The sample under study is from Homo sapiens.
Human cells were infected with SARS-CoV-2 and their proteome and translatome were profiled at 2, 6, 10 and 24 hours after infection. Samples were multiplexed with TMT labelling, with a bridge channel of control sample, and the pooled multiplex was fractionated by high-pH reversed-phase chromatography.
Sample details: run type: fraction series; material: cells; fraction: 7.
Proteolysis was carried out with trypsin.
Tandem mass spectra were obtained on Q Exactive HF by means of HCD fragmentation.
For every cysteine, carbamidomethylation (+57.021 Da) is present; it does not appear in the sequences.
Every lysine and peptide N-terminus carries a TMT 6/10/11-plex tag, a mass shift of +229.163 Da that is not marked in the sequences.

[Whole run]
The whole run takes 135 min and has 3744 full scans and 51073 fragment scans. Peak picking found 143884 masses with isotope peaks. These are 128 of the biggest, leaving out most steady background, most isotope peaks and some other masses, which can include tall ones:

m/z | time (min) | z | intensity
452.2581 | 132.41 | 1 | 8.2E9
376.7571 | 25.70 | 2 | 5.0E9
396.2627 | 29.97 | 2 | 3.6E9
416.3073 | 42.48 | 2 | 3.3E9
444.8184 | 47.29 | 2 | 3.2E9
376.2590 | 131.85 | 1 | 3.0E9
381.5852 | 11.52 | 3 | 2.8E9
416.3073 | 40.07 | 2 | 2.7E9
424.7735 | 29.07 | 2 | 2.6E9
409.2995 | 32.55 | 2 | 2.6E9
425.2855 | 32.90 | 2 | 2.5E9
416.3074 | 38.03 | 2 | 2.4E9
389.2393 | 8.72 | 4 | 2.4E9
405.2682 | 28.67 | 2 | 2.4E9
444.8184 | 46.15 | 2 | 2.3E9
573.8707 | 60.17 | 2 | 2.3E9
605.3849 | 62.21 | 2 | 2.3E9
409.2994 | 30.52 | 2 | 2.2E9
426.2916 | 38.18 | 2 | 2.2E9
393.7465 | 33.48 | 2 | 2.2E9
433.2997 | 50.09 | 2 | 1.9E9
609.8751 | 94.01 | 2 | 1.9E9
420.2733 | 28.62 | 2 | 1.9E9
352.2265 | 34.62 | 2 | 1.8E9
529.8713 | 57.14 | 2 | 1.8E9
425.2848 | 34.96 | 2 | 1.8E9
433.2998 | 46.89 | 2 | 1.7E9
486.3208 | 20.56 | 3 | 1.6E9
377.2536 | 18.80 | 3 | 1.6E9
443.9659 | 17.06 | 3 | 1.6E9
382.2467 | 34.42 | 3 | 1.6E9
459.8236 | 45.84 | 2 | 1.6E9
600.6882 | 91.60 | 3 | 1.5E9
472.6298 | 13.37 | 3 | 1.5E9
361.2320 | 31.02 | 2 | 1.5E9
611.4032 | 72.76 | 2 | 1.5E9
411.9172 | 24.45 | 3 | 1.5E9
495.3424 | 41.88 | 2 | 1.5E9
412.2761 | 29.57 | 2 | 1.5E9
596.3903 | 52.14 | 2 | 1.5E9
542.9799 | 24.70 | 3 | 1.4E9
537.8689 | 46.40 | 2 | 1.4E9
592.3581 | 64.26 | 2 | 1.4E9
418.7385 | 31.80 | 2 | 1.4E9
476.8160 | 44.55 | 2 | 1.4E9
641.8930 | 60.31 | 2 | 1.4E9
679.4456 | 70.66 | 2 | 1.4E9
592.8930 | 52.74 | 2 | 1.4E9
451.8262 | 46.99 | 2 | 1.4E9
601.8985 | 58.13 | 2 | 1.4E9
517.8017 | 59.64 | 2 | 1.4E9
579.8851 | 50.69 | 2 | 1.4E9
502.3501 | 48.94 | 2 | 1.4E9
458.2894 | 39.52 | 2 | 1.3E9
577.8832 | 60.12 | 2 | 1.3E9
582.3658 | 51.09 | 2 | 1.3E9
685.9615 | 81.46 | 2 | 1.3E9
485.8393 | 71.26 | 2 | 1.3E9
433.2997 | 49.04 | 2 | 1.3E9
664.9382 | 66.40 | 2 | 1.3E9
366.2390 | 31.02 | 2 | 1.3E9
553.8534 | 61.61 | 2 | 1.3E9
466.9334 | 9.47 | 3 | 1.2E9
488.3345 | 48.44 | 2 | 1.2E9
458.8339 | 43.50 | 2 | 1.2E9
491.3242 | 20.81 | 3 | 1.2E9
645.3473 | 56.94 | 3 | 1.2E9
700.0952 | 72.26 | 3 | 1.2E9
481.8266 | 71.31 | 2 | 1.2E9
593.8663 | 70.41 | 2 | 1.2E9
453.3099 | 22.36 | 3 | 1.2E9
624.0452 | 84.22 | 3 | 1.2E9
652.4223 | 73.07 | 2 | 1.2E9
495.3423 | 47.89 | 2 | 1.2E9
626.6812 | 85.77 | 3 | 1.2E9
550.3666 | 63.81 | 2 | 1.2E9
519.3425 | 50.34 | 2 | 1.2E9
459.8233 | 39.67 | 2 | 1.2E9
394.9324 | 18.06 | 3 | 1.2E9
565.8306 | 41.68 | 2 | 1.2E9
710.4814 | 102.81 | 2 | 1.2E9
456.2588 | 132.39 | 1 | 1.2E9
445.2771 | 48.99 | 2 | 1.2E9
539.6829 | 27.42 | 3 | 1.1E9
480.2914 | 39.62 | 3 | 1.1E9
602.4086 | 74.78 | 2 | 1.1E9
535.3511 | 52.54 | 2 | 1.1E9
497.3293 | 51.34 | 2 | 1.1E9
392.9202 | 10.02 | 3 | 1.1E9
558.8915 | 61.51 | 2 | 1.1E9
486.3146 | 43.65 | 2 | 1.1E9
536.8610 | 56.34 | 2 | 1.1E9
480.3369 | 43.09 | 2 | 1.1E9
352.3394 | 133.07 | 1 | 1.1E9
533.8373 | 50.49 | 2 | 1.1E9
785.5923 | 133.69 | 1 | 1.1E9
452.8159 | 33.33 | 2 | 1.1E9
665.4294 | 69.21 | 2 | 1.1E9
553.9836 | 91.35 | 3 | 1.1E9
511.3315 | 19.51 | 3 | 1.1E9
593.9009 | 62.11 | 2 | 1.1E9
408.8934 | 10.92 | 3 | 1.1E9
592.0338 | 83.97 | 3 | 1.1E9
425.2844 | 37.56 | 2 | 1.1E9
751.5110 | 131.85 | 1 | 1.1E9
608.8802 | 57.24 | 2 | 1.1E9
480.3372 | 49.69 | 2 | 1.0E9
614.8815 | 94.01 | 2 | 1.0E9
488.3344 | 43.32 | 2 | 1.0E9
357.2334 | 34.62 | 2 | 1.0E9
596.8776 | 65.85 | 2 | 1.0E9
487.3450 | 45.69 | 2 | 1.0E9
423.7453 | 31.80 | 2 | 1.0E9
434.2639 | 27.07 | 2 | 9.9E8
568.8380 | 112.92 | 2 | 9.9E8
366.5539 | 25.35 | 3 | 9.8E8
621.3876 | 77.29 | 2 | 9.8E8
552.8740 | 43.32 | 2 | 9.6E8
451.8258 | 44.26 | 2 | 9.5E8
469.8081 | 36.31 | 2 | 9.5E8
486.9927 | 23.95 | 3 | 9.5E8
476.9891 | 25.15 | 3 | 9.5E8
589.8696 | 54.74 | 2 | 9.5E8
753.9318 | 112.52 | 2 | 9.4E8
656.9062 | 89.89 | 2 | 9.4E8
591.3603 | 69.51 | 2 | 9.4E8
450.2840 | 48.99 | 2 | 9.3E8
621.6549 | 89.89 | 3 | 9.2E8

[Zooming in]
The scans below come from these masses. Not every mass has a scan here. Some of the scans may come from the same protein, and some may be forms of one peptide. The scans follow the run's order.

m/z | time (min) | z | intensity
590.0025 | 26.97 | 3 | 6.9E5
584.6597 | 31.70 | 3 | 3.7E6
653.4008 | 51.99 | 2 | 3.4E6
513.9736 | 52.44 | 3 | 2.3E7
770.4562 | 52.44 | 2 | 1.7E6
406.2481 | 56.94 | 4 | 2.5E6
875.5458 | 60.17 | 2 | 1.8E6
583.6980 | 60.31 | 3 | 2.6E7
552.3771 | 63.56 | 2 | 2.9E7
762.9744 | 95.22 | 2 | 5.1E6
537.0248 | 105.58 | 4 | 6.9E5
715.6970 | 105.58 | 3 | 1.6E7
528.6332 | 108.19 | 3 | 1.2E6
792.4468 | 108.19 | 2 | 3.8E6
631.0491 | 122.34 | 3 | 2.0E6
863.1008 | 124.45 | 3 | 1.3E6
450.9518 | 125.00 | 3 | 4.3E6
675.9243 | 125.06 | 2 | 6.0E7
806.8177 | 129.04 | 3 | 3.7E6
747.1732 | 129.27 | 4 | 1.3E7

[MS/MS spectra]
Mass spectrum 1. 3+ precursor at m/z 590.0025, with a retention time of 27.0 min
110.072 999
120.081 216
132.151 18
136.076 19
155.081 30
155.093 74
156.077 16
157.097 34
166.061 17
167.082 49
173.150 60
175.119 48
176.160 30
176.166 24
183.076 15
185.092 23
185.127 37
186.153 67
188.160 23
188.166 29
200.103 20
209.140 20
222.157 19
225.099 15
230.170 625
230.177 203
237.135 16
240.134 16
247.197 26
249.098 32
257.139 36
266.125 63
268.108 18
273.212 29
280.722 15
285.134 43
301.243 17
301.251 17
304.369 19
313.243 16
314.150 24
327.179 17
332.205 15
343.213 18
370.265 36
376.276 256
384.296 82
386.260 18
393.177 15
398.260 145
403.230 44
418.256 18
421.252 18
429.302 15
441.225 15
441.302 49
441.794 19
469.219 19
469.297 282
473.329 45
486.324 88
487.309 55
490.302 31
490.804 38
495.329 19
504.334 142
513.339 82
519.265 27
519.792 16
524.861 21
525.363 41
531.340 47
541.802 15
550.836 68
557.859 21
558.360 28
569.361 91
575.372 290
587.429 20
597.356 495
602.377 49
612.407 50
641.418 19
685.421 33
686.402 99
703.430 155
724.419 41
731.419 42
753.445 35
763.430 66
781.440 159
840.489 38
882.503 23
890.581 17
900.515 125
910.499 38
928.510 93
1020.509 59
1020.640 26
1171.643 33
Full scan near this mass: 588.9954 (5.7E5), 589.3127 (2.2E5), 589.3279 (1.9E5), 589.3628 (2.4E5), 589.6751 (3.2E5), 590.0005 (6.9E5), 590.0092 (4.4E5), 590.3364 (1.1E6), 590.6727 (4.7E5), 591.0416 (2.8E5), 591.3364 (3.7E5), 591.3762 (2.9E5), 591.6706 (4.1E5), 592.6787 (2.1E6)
Fragment ions:
Imm-H 110.072
intact tag 230.170
b4 597.356
y3 575.372
b3 469.297
y1 376.276
Imm-F 120.081
b6 781.440
y4 703.430
b2 398.260
y2 504.334
a7 900.515
y4-NH3 686.402
b7 928.510
a4 569.361
y2-H2O 486.324
b6-H2O 763.430
internal HQ 266.125
y2-NH3 487.309
a3 441.302
internal PS-H2O 167.082
internal FH 285.134
b7-H2O 910.499
y5 840.489
a2 370.265
internal FH-CO 257.139
a6 753.445
internal PS-CO 157.097
y4-H2O 685.421
y8 1171.643
internal PS 185.092
internal AQ 200.103
internal PSFH 469.219
Best hit: PAAQPSFHQAQK
Posterior probability: 99%
Source protein: BAG family molecular chaperone regulator 3 (BAG3, O95817)

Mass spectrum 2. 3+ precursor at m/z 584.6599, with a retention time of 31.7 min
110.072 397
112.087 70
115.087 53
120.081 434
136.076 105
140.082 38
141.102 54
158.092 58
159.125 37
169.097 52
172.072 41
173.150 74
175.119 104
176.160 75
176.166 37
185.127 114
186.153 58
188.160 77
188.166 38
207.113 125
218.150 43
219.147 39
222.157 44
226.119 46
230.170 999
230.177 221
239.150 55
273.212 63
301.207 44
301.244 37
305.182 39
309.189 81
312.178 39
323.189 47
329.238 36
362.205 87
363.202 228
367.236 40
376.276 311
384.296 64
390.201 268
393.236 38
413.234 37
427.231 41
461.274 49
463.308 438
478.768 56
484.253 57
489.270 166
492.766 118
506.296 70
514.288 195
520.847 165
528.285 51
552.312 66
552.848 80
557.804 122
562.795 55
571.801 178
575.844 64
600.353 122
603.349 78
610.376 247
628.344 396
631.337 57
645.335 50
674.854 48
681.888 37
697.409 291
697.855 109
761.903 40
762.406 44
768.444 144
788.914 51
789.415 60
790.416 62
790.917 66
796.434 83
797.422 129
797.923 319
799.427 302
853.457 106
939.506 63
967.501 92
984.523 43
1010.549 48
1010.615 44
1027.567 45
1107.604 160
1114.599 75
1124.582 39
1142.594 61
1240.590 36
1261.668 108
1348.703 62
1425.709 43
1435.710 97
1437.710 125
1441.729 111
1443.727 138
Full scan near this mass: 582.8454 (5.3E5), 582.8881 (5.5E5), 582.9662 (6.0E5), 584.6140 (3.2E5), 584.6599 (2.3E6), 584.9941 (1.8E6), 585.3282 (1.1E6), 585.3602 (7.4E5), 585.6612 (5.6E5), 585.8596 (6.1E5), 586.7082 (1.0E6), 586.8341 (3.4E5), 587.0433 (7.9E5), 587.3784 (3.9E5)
Fragment ions:
intact tag 230.170
y2 463.308
Imm-F 120.081
b3-NH3 628.344
y1 376.276
y4 697.409
b1 390.201
y3 610.376
b4-NH3^2 363.202
b9^2 571.801
b2 489.270
y9 1107.604
y5 768.444
b7^2 492.766
b6-NH3 853.457
b7-NH3 967.501
a1 362.205
b5-NH3 796.434
a9 1114.599
Imm-R-NH3 112.087
y7 939.506
b9 1142.594
b7-NH3^2 484.253
b9-H2O^2 562.795
b8^2 528.285
b10^2 645.335
a2 461.274
y8 1010.549
b3^2 323.189
internal PAG 226.119
b7 984.523
b6-NH3^2 427.231
b9-H2O 1124.582
y11^2 681.888
Best hit: CVRPAGNASFSK
Posterior probability: 99%
Source protein: Histone deacetylase complex subunit SAP30L (SAP30L, Q9HAJ7)

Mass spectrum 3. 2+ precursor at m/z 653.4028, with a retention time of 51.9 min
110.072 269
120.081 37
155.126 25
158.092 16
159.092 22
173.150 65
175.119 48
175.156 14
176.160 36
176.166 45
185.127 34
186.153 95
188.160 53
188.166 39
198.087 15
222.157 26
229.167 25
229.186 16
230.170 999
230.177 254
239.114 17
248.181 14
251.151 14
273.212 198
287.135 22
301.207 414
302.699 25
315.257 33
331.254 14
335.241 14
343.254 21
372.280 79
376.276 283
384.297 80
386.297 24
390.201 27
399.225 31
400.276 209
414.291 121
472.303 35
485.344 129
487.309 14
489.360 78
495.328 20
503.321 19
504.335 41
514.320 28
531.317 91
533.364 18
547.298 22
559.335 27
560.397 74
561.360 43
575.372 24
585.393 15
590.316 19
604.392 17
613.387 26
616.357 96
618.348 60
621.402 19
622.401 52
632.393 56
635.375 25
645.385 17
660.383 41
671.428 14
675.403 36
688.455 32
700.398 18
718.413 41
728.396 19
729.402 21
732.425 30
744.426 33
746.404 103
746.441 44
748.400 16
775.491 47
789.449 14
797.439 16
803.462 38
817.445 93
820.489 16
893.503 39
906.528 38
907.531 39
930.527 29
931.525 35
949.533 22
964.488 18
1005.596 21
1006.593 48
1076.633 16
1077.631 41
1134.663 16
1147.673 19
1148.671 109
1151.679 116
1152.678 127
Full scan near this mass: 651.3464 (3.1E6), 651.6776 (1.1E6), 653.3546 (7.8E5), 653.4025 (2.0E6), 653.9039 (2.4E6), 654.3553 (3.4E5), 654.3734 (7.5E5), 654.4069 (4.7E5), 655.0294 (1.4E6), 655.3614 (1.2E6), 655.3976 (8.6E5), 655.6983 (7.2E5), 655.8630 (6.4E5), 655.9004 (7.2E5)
Fragment ions:
intact tag 230.170
b1 301.207
y1 376.276
b2 400.276
a1 273.212
b5 746.404
b6 817.445
b3 531.317
a2 372.280
y2 489.360
y3 560.397
b4 618.348
y5 775.491
a5 718.413
y6 iso1 907.531
y6 906.528
y4 688.455
b7 930.527
internal SQA 287.135
y7 1005.596
b5-H2O 728.396
a3 503.321
y4-NH3 671.428
a6 789.449
Best hit: AVMSQALK
Posterior probability: 99%
Source protein: Protein C-ets-2 (ETS2, P15036)
Probably mixed in: ALFNGAQK [z=2] - b2 414.291, y2 504.335, b3 561.360, y3 575.372, y4 632.393, b4 675.403, b5 732.425, b6 803.462, y6 893.503, b7 931.525, y7 1006.593

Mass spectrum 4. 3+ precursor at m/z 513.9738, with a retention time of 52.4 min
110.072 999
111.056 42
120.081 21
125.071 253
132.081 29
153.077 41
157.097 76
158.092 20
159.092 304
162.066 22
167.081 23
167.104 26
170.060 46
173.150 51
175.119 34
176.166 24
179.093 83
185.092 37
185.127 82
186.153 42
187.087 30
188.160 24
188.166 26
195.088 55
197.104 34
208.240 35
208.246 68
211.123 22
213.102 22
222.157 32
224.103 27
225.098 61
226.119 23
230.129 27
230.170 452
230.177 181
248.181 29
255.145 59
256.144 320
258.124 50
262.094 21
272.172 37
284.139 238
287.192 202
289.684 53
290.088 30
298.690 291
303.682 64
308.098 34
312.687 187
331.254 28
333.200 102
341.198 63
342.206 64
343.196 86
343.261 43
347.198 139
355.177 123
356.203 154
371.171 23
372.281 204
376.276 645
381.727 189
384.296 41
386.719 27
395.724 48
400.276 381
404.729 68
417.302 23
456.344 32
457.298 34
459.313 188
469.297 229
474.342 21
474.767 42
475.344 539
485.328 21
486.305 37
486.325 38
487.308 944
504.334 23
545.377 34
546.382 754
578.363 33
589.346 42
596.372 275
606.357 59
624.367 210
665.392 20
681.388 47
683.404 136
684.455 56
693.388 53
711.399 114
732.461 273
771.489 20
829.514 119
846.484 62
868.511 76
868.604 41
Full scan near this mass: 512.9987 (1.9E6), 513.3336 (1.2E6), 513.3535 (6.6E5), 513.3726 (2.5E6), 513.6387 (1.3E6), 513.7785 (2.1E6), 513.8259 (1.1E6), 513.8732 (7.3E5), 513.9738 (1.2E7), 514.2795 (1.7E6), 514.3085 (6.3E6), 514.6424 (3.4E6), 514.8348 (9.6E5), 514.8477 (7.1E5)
Fragment ions:
Imm-H 110.072
b3 487.308
y3 546.382
y1 376.276
y2 475.344
intact tag 230.170
b2 400.276
internal PW-CO 256.144
Imm-W 159.092
a4 596.372
y4 732.461
internal PW 284.139
b3-H2O 469.297
b4 624.367
a2 372.281
b1 287.192
a3 459.313
b4^2 312.687
b5^2 356.203
b5-H2O^2 347.198
a5 683.404
internal PWA 355.177
y5 829.514
b5 711.399
internal SP-CO 157.097
b6^2 404.729
b4-H2O^2 303.682
internal SH 225.098
b4-H2O 606.357
b5-H2O 693.388
internal WA 258.124
b6-H2O^2 395.724
internal SP 185.092
internal SH-CO 197.104
internal WA-CO 230.129
internal SP-H2O 167.081
internal SPW 371.171
Best hit: GLSHSPWAVK
Posterior probability: 99%
Source protein: Lymphokine-activated killer T-cell-originated protein kinase (PBK, Q96KB5)

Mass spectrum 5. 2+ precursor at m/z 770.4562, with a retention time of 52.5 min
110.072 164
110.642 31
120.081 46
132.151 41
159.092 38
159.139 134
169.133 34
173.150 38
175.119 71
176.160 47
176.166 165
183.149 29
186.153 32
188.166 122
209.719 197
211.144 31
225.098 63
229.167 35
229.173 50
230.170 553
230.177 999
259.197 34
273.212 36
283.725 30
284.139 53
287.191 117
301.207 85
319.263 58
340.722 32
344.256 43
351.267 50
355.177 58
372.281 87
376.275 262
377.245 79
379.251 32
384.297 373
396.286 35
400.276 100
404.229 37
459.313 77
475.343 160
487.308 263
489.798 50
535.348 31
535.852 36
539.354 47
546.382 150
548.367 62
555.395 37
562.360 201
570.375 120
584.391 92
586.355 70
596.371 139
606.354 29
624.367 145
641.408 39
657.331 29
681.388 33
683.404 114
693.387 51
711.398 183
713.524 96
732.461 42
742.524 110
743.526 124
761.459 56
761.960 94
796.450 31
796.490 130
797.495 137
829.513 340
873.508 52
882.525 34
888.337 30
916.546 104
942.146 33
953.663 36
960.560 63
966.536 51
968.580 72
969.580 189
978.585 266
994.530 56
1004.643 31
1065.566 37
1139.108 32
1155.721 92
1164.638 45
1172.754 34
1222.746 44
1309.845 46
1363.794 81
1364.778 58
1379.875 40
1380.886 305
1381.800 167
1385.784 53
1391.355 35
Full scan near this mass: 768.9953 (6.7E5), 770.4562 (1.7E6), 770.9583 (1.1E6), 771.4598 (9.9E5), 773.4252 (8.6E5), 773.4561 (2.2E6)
Same neutral mass as scan 4, in a different charge state and at about the same time. The peaks in common include scan 4's b3, b4, b5, y1, y2, y3, y4 and y5.
Fragment ions:
intact tag 230.170
y5 829.513
b3 487.308
y1 376.275
b5 711.398
Imm-H 110.072
y2 475.343
y3 546.382
b4 624.367
a4 596.371
b1 287.191
a5 683.404
y6 916.546
b2 400.276
a2 372.281
a3 459.313
internal PWA 355.177
b7 994.530
a7 966.536
b5-H2O 693.387
b9 1164.638
y4 732.461
Imm-W 159.092
b8 1065.566
a1 259.197
b4-H2O 606.354
Best hit: GLSHSPWAVK
Posterior probability: 99%
Source protein: Lymphokine-activated killer T-cell-originated protein kinase (PBK, Q96KB5)

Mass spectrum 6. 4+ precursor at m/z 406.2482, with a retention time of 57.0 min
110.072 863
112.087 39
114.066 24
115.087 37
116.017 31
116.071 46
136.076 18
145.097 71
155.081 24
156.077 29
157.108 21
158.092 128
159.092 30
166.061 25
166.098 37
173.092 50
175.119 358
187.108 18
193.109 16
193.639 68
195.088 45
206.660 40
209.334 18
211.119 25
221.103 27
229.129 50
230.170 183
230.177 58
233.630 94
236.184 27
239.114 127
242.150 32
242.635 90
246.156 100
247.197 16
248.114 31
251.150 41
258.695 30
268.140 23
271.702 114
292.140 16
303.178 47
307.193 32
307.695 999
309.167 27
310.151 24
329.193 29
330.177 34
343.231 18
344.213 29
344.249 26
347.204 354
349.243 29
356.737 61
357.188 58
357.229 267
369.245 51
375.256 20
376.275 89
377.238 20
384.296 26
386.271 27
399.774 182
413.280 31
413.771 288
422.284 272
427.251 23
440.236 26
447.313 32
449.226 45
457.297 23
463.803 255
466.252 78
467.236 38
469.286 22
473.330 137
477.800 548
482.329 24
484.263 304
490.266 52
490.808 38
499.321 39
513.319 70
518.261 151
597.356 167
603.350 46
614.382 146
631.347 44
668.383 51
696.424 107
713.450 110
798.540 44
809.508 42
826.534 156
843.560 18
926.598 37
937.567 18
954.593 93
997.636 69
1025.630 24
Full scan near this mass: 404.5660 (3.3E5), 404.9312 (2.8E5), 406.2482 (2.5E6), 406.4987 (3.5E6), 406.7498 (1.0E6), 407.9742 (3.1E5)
Fragment ions:
b3^2 307.695
Imm-H 110.072
b6^2 477.800
y1 175.119
y3 347.204
y4 484.263
b5^2 413.771
b4^2 357.229
intact tag 230.170
b5 826.534
b3 614.382
y1-NH3 158.092
internal HT 239.114
b4 713.450
b4-NH3 696.424
y2 246.156
y4-H2O^2 233.630
b6 954.593
y4^2 242.635
y4-H2O 466.252
internal TA-CO 145.097
b7^2 513.319
a7 997.636
b1^2 193.639
y6 668.383
y2-NH3 229.129
internal TA 173.092
a5 798.540
b5-NH3 809.508
internal IH 251.150
Imm-R-NH3 112.087
y4-NH3 467.236
a6 926.598
y3-NH3 330.177
internal LQ 242.150
y3-H2O 329.193
internal HT-H2O 221.103
b1 386.271
internal HT-CO 211.119
internal HTA 310.151
b2-NH3 482.329
b7 1025.630
internal TA-H2O 155.081
b6-NH3^2 469.286
y1-H2O 157.108
b6-NH3 937.567
internal HTA-H2O 292.140
Best hit: RLDVLQAIHTAR
Posterior probability: 99%
Source protein: Peroxisome assembly protein 26 (PEX26, Q7Z412)

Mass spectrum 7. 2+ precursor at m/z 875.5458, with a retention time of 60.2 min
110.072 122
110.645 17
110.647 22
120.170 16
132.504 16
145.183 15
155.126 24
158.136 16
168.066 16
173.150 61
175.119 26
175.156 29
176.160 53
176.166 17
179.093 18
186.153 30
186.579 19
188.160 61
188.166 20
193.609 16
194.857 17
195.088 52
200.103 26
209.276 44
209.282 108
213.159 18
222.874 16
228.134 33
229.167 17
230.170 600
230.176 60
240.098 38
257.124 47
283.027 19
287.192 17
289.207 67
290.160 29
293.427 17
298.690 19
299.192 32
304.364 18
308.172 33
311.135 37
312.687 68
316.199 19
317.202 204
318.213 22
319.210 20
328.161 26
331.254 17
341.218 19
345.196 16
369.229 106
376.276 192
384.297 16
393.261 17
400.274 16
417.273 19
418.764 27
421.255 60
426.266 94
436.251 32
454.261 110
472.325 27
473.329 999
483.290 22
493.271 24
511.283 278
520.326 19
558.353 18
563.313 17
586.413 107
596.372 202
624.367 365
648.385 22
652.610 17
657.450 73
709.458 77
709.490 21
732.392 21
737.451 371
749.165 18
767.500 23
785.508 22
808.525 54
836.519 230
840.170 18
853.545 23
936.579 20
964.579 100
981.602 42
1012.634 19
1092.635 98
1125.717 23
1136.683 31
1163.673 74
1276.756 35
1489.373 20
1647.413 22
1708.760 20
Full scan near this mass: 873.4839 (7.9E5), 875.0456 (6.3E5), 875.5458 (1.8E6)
Fragment ions:
y2 473.329
intact tag 230.170
b5 737.451
b4 624.367
b3 511.283
b6 836.519
b1 317.202
a4 596.372
y1 376.276
Imm-H 110.072
b2 454.261
y3 586.413
b7 964.579
b8 1092.635
a2 426.266
a5 709.458
b9 1163.673
y4 657.450
a1 289.207
internal HGLL 421.255
a6 808.525
internal HG 195.088
internal QQ 257.124
b10 1276.756
internal VQ 228.134
internal HGL 308.172
b2-H2O 436.251
b6^2 418.764
internal QQA 328.161
internal QA 200.103
b3-H2O 493.271
y8 1125.717
y5 785.508
a3 483.290
a7 936.579
y7 1012.634
internal LVQ 341.218
internal LV 213.159
Best hit: SHGLLVQQALPK picked at isotope +1
Posterior probability: 99%
Source protein: Cytosolic 5'-nucleotidase 3A (NT5C3A, Q9H0P0)

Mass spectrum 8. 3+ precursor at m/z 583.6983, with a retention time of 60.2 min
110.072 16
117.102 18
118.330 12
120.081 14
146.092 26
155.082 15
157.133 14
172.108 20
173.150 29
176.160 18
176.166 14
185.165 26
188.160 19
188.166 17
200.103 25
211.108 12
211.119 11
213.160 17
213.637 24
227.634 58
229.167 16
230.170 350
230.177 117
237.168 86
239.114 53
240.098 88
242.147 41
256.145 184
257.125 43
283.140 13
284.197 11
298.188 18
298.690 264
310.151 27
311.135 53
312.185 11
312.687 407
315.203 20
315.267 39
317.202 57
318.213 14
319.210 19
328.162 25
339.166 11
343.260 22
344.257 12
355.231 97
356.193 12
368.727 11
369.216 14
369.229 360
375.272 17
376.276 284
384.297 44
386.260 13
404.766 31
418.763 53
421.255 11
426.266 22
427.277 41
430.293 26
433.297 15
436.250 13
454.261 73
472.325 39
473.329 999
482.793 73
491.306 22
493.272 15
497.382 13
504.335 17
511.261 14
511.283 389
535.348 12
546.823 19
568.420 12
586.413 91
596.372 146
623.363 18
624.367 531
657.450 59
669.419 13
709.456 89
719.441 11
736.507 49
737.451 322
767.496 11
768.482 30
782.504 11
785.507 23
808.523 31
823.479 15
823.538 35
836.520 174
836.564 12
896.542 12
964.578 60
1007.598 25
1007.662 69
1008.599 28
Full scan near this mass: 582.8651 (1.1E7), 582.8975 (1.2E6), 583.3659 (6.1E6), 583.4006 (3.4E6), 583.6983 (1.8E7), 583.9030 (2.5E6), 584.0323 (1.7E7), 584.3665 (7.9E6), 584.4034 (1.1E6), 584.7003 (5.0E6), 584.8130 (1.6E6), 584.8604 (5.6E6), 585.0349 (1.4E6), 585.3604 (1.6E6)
Fragment ions:
y2 473.329
b4 624.367
b4^2 312.687
b3 511.283
b5^2 369.229
intact tag 230.170
b5 737.451
y1 376.276
b3^2 256.145
b6 836.520
a4 596.372
y3 586.413
a5 709.456
y2^2 237.168
b7^2 482.793
b2 454.261
b7 964.578
y4 657.450
b2^2 227.634
b1 317.202
b6^2 418.763
internal QQ 257.125
a6 808.523
y5-NH3 768.482
internal LV-CO 185.165
internal QA 200.103
internal QQA 328.162
y5 785.507
a2 426.266
internal QA-CO 172.108
b8^2 546.823
internal LV 213.160
Imm-H 110.072
b3-H2O 493.272
b2-H2O 436.250
internal VQQ 356.193
y6-NH3 896.542
internal GLL 284.197
internal HGLL 421.255
b5-H2O 719.441
Best hit: SHGLLVQQALPK
Posterior probability: 99%
Source protein: Cytosolic 5'-nucleotidase 3A (NT5C3A, Q9H0P0)

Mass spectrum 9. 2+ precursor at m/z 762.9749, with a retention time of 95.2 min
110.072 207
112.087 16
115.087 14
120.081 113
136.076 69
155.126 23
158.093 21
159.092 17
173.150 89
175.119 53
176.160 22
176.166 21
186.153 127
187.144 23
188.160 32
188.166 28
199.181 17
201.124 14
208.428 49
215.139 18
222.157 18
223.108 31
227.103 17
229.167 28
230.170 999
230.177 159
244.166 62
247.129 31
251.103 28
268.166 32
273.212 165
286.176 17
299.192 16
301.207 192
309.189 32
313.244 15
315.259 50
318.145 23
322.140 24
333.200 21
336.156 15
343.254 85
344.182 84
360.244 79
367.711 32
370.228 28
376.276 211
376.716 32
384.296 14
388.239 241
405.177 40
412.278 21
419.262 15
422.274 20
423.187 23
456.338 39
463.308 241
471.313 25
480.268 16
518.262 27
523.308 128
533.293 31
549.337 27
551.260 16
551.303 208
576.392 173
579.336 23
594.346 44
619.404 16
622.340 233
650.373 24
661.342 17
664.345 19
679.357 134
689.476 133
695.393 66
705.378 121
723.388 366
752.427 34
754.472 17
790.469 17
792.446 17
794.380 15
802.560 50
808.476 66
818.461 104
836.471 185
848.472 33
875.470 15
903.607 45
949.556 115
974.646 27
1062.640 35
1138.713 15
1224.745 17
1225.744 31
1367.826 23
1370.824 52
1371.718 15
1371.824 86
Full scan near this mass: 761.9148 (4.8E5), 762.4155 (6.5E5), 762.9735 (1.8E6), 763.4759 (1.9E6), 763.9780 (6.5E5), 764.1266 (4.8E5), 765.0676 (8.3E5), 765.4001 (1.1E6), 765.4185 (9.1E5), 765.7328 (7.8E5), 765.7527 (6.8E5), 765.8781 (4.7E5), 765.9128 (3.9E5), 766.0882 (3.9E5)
Fragment ions:
intact tag 230.170
b5 723.388
b2 388.239
y2 463.308
b4 622.340
y1 376.276
b3 551.303
b1 301.207
b6 836.471
y3 576.392
a1 273.212
y4 689.476
a3 523.308
b5-H2O 705.378
b7 949.556
b6-H2O 818.461
a2 360.244
Imm-Y 136.076
a5 695.393
a6 808.476
y5 802.560
y6 903.607
a4 594.346
b8 1062.640
internal ATI-H2O 268.166
b3-H2O 533.293
internal SY-CO 223.108
b2-H2O 370.228
internal SY 251.103
y7 974.646
internal SYA 322.140
internal SYAT 423.187
internal TI-CO 187.144
internal YAT-H2O 318.145
internal TI 215.139
y9 1224.745
internal ATI 286.176
internal YAT 336.156
internal LS 201.124
Best hit: ASYATIILSK
Posterior probability: 99%
Source protein: Microsomal glutathione S-transferase 1 (MGST1, P10620)

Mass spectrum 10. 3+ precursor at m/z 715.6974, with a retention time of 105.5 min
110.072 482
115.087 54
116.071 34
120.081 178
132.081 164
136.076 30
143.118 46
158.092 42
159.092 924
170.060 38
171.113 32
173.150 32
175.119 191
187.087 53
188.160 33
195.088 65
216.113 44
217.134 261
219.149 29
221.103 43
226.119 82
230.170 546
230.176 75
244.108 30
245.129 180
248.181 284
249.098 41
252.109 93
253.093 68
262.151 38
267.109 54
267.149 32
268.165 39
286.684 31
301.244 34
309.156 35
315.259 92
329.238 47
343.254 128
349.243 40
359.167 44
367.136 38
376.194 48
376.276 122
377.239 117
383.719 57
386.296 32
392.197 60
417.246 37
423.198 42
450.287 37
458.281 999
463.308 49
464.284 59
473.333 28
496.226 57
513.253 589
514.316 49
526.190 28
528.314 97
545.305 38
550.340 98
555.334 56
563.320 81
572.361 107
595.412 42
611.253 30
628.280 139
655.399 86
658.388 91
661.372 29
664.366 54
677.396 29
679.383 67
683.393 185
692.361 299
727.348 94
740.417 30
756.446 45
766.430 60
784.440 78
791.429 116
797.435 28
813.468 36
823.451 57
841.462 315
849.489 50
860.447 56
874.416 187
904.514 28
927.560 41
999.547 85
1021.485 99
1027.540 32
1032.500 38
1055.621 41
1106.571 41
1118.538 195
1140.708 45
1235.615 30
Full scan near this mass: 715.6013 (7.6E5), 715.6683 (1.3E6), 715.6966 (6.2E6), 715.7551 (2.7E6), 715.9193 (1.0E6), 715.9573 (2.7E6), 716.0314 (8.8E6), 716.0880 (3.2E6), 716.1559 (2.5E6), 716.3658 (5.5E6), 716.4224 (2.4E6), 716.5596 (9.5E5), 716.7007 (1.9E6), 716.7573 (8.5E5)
Fragment ions:
b2 458.281
Imm-W 159.092
y4 513.253
intact tag 230.170
Imm-H 110.072
b6 841.462
internal PF-CO 217.134
y9 1118.538
y1 175.119
y7 874.416
b4 683.393
internal PF 245.129
Imm-F 120.081
y5 628.280
b1 343.254
y8 1021.485
y6 727.348
internal HN 252.109
a1 315.259
a4 655.399
a7 999.547
internal PQ 226.119
b5 784.440
internal DH 253.093
internal PFF 392.197
b5-H2O 766.430
y4-NH3 496.226
b6-H2O 823.451
b3 555.334
y3 376.194
a5 756.446
internal GW-CO 216.113
y3-NH3 359.167
y1-NH3 158.092
internal DHN 367.136
y2 262.151
a6 813.468
b7 1027.540
y5-NH3 611.253
internal GW 244.108
Best hit: IDPQTGWPFFVDHNSR
Posterior probability: 99%
Source protein: BAG family molecular chaperone regulator 3 (BAG3, O95817)

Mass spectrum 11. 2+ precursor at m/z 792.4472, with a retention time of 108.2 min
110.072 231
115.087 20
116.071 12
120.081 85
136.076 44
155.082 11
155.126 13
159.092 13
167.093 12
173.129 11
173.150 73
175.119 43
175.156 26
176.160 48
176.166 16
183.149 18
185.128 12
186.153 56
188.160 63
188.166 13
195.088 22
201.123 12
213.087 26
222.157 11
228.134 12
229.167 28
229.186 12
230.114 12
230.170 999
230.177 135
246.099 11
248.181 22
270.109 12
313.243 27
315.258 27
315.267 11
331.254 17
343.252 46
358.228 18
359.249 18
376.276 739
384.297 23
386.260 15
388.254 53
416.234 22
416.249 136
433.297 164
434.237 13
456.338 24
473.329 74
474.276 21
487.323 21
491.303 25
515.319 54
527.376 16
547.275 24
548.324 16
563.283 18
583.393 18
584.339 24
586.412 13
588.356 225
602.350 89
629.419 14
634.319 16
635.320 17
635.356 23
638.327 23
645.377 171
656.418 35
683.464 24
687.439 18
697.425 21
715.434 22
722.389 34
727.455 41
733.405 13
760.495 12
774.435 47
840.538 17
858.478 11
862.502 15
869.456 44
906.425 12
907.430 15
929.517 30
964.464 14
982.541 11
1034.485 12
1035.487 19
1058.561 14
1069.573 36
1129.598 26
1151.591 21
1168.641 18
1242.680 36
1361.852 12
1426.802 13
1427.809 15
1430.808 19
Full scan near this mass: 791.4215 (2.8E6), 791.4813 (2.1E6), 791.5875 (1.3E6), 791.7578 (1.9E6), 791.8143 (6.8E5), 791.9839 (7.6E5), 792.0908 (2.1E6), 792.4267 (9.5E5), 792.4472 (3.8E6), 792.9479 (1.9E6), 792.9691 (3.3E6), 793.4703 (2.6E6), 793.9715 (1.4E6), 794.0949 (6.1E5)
Fragment ions:
intact tag 230.170
y1 376.276
y2 433.297
b1 416.249
b3 602.350
Imm-F 120.081
b2 515.319
a1 388.254
y6 869.456
y8 1069.573
y5 722.389
b3-H2O 584.339
y4 635.356
b4 715.434
a2 487.323
b4-H2O 697.425
b8 1151.591
y9 1168.641
y1-NH3 359.249
a4 687.439
y3 548.324
b5 862.502
Imm-W 159.092
y7 982.541
Best hit: WVSIFSSDGK
Posterior probability: 99%
Source protein: Tripartite motif-containing protein 2 (TRIM2, Q9C040)
Probably mixed in: LLAEALNQVTQR [z=2] - y1 175.119, b2 456.338, b3 527.376, b4 656.418, b5 727.455, b6 840.538, y7 858.478, y8 929.517, y9 1058.561, y10 1129.598, y11 1242.680

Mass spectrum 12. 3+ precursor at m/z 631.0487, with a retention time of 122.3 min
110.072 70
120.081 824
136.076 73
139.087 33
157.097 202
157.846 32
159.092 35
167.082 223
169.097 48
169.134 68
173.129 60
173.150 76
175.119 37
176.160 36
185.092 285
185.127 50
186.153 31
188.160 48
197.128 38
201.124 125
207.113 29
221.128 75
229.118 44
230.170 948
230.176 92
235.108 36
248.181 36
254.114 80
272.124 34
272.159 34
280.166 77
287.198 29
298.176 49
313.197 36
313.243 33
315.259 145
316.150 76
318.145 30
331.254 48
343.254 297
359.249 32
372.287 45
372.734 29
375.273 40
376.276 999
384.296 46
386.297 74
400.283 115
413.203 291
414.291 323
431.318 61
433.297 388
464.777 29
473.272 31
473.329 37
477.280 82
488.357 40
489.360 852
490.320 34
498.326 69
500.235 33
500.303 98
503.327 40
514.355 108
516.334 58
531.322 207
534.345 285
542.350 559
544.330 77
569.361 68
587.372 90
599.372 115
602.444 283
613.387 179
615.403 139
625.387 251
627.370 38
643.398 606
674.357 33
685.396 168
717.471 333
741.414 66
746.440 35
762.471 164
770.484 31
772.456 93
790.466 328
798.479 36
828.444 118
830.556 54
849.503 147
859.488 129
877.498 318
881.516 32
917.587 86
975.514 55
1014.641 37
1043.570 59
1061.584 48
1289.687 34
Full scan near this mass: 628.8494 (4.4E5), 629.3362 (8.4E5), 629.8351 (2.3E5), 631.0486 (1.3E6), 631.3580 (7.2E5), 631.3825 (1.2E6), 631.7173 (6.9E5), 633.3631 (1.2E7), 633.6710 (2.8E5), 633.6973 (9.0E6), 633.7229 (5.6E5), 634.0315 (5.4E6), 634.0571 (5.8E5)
Fragment ions:
y1 376.276
intact tag 230.170
y2 489.360
Imm-F 120.081
b4 643.398
b3 542.350
y4 717.471
b5 790.466
b2 414.291
b6 877.498
b1 343.254
internal PSID 413.203
internal SP 185.092
y3 602.444
b4-H2O 625.387
internal SP-H2O 167.082
internal SP-CO 157.097
a5 762.471
a6 849.503
a1 315.259
a4 615.403
b6-H2O 859.488
internal SI 201.124
a3 514.355
b5-H2O 772.456
y6 917.587
internal SPS-H2O 254.114
internal PSI-H2O 280.166
internal SID 316.150
a2 386.297
internal SI-CO 173.129
b8-H2O 1043.570
y5 830.556
internal PSI 298.176
b8 1061.584
internal ID 229.118
y7 1014.641
internal FS 235.108
internal SPS 272.124
b10 1289.687
y1-NH3 359.249
internal FS-CO 207.113
Best hit: LAQTFSPSIDILK
Posterior probability: 99%
Source protein: Threonine synthase-like 1 (THNSL1, Q8IYQ7)

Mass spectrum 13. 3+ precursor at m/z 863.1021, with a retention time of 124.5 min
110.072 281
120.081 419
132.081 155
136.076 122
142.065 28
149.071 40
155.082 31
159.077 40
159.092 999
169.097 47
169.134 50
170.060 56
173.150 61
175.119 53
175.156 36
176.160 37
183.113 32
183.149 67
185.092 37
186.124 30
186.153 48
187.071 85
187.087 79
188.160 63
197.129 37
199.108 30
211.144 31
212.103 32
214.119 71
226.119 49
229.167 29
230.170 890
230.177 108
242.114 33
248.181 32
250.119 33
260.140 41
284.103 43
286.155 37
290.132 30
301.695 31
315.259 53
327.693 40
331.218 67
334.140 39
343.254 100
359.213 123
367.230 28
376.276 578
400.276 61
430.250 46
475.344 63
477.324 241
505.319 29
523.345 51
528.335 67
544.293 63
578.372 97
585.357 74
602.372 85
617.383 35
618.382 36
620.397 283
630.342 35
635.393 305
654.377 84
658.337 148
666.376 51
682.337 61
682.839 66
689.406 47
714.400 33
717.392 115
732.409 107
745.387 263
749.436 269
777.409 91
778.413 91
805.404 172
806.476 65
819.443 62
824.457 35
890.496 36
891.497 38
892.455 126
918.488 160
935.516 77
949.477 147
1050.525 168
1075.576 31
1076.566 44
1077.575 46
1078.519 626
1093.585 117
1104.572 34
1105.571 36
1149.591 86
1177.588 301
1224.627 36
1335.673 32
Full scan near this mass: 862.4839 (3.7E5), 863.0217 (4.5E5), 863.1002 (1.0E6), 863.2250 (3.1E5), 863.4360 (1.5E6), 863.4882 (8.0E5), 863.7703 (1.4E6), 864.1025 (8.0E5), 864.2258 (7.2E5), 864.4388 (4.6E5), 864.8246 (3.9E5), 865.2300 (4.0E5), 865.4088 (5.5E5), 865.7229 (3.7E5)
Fragment ions:
Imm-W 159.092
intact tag 230.170
b8 1078.519
y1 376.276
Imm-F 120.081
y4 635.393
b9 1177.588
y5 749.436
b5 745.387
y2 477.324
a8 1050.525
y6-NH3 918.488
b7 949.477
b6 892.455
y8 1093.585
a5 717.392
y5-NH3 732.409
b1 343.254
y3 578.372
a9 1149.591
internal GE 187.071
y6 935.516
b4 585.357
b3 528.335
b2 400.276
a1 315.259
y8-NH3 iso1 1077.575
y8-NH3 1076.566
internal GT 159.077
internal FGE 334.140
internal VW 286.155
y9 1224.627
y4-H2O 617.383
y8-H2O 1075.576
Best hit: LGQGCFGEVWMGTWNGTTK
Posterior probability: 99%
Source protein: Tyrosine-protein kinase Yes (YES1, P07947)
Probably mixed in: EANNFLWPFK [z=2] - b2 430.250, y2 523.345, b3 544.293, y3 620.397, b4 658.337, b5 805.404, y4 806.476, b7 1104.572

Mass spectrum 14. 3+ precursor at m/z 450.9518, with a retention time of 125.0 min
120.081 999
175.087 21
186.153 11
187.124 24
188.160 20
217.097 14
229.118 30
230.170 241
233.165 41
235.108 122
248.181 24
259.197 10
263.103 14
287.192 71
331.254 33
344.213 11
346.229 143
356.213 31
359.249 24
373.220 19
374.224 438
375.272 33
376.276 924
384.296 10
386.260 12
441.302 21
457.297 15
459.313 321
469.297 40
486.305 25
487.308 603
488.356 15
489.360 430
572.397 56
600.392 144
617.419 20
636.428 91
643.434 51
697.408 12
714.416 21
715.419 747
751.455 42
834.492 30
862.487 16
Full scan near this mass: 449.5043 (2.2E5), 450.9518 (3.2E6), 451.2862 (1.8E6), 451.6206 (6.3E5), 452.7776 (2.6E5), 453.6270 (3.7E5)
Fragment ions:
Imm-F 120.081
y1 376.276
b5 715.419
b3 487.308
b2 374.224
y2 489.360
a3 459.313
intact tag 230.170
b4 600.392
a2 346.229
internal DF-CO 235.108
y3 636.428
b1 287.192
a4 572.397
y4 751.455
b3-H2O 469.297
b2-H2O 356.213
a6 834.492
internal LD 229.118
y1-NH3 359.249
b6 862.487
internal DF 263.103
b5-H2O 697.408
a1 259.197
Best hit: GSLLDFLK
Posterior probability: 99%
Source protein: Tyrosine-protein kinase Yes (YES1, P07947) (or a close relative)

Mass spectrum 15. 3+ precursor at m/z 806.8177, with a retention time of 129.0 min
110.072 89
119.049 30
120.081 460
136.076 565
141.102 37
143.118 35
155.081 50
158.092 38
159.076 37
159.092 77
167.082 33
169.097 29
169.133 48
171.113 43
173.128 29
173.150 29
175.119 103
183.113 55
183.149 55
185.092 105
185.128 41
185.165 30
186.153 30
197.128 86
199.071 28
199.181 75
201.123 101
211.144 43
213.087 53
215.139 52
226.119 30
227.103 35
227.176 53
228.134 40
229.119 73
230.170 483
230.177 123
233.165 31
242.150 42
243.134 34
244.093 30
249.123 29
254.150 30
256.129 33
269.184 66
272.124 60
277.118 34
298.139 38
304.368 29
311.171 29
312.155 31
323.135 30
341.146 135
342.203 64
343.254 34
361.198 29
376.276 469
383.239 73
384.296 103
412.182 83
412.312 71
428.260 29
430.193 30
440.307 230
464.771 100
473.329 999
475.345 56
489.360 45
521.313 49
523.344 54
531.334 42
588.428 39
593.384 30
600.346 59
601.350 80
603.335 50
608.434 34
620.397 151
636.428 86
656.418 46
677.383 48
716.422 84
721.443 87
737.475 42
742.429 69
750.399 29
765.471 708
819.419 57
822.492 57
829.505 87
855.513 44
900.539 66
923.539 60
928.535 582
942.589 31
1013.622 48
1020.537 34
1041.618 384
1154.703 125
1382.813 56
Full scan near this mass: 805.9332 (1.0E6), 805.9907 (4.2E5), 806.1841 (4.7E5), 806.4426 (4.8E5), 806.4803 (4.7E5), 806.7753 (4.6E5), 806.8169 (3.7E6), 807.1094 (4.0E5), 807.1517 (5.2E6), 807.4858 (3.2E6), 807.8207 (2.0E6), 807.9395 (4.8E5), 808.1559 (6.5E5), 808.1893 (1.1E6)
Fragment ions:
y2 473.329
b5 765.471
b6 928.535
Imm-Y 136.076
intact tag 230.170
y1 376.276
Imm-F 120.081
b7 1041.618
b2 440.307
y3 620.397
b8 1154.703
internal VE-CO 201.123
y4 721.443
b4 636.428
internal PV 197.128
internal LI-CO 199.181
internal VE 229.119
a2 412.312
a6 900.539
internal IID 342.203
y6 923.539
y5 822.492
b10 1382.813
internal LP-CO 183.149
internal LI 227.176
internal IT 215.139
internal PV-CO 169.133
a7 1013.622
internal LP 211.144
a5 737.475
a4 608.434
internal TF 249.123
Best hit: PLPVEYLIIDITTTFPK
Posterior probability: 99%
Source protein: Nuclear protein localization protein 4 homolog (NPLOC4, Q8TAT6)

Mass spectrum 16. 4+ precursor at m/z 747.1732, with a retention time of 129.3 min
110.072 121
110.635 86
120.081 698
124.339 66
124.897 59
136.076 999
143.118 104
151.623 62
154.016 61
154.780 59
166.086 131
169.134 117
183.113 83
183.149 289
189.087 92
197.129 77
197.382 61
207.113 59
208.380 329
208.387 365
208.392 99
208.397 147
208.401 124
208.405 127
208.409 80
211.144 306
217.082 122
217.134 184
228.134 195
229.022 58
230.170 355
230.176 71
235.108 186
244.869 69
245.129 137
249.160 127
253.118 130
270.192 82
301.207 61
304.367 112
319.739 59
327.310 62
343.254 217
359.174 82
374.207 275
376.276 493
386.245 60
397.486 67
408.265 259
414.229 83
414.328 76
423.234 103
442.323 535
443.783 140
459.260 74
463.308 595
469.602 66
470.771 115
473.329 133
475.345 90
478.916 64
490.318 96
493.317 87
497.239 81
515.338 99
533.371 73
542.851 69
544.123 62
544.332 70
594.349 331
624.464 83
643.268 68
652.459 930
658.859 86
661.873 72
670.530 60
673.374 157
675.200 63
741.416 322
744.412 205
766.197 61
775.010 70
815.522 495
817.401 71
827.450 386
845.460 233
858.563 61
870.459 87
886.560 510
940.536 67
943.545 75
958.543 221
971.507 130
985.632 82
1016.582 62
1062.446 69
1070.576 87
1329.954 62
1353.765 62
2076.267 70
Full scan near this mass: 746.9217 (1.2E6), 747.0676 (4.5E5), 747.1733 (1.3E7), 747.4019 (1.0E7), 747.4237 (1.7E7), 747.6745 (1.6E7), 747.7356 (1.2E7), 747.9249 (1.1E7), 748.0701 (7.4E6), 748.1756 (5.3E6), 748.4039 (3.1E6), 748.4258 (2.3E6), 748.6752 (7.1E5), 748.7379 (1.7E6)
Fragment ions:
Imm-Y 136.076
b4 652.459
Imm-F 120.081
y2 463.308
b2 442.323
b6 886.560
b5 815.522
y1 376.276
intact tag 230.170
y3 594.349
y4 741.416
internal PL 211.144
internal PL-CO 183.149
internal PLY 374.207
b1 343.254
internal YA 235.108
y6 971.507
internal SE 217.082
internal VP-CO 169.134
internal SE-CO 189.087
y7 1070.576
y5 870.459
a4 624.464
b7 985.632
internal VP 197.129
a2 414.328
a6 858.563
internal YA-CO 207.113
Best hit: LVPLYAVVSEEPIYIVTEFMSK
Posterior probability: 99%
Source protein: Tyrosine-protein kinase Yes (YES1, P07947)

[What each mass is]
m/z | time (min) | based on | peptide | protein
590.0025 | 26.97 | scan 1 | PAAQPSFHQAQK | BAG3
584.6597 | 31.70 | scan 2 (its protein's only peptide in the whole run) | CVRPAGNASFSK | SAP30L (rests on one peptide)
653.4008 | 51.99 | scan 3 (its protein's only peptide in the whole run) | AVMSQALK | ETS2 (rests on one peptide)
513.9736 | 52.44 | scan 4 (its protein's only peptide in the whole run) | GLSHSPWAVK | PBK (rests on one peptide)
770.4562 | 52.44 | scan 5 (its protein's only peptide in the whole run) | GLSHSPWAVK | PBK (rests on one peptide)
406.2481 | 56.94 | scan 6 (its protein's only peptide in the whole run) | RLDVLQAIHTAR | PEX26 (rests on one peptide)
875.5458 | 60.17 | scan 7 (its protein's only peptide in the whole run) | SHGLLVQQALPK picked at isotope +1 | NT5C3A (rests on one peptide)
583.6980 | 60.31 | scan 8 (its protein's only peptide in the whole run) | SHGLLVQQALPK | NT5C3A (rests on one peptide)
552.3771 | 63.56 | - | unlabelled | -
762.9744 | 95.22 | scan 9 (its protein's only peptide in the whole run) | ASYATIILSK | MGST1 (rests on one peptide)
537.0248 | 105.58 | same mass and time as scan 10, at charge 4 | IDPQTGWPFFVDHNSR | BAG3
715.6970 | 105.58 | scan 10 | IDPQTGWPFFVDHNSR | BAG3
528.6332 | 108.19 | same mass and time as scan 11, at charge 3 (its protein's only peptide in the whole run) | WVSIFSSDGK | TRIM2 (rests on one peptide)
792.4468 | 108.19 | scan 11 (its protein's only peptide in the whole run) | WVSIFSSDGK | TRIM2 (rests on one peptide)
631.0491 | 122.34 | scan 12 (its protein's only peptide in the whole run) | LAQTFSPSIDILK | THNSL1 (rests on one peptide)
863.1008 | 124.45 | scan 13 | LGQGCFGEVWMGTWNGTTK | YES1
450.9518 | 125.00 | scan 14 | GSLLDFLK | YES1 (or a close relative)
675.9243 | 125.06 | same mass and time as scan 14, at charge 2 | GSLLDFLK | YES1 (or a close relative)
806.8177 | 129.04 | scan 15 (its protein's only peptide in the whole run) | PLPVEYLIIDITTTFPK | NPLOC4 (rests on one peptide)
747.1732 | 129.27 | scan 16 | LVPLYAVVSEEPIYIVTEFMSK | YES1

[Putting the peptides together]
- Scans 1 and 10: 2 peptides of BAG family molecular chaperone regulator 3 (BAG3, O95817). These scans cover residues 30-45 and 219-230 of its 575 residues.
- Scans 13, 14 and 16: 3 peptides of Tyrosine-protein kinase Yes (YES1, P07947). These scans cover residues 283-301 and 332-361 of its 543 residues. 1 of the peptides could also come from a close relative.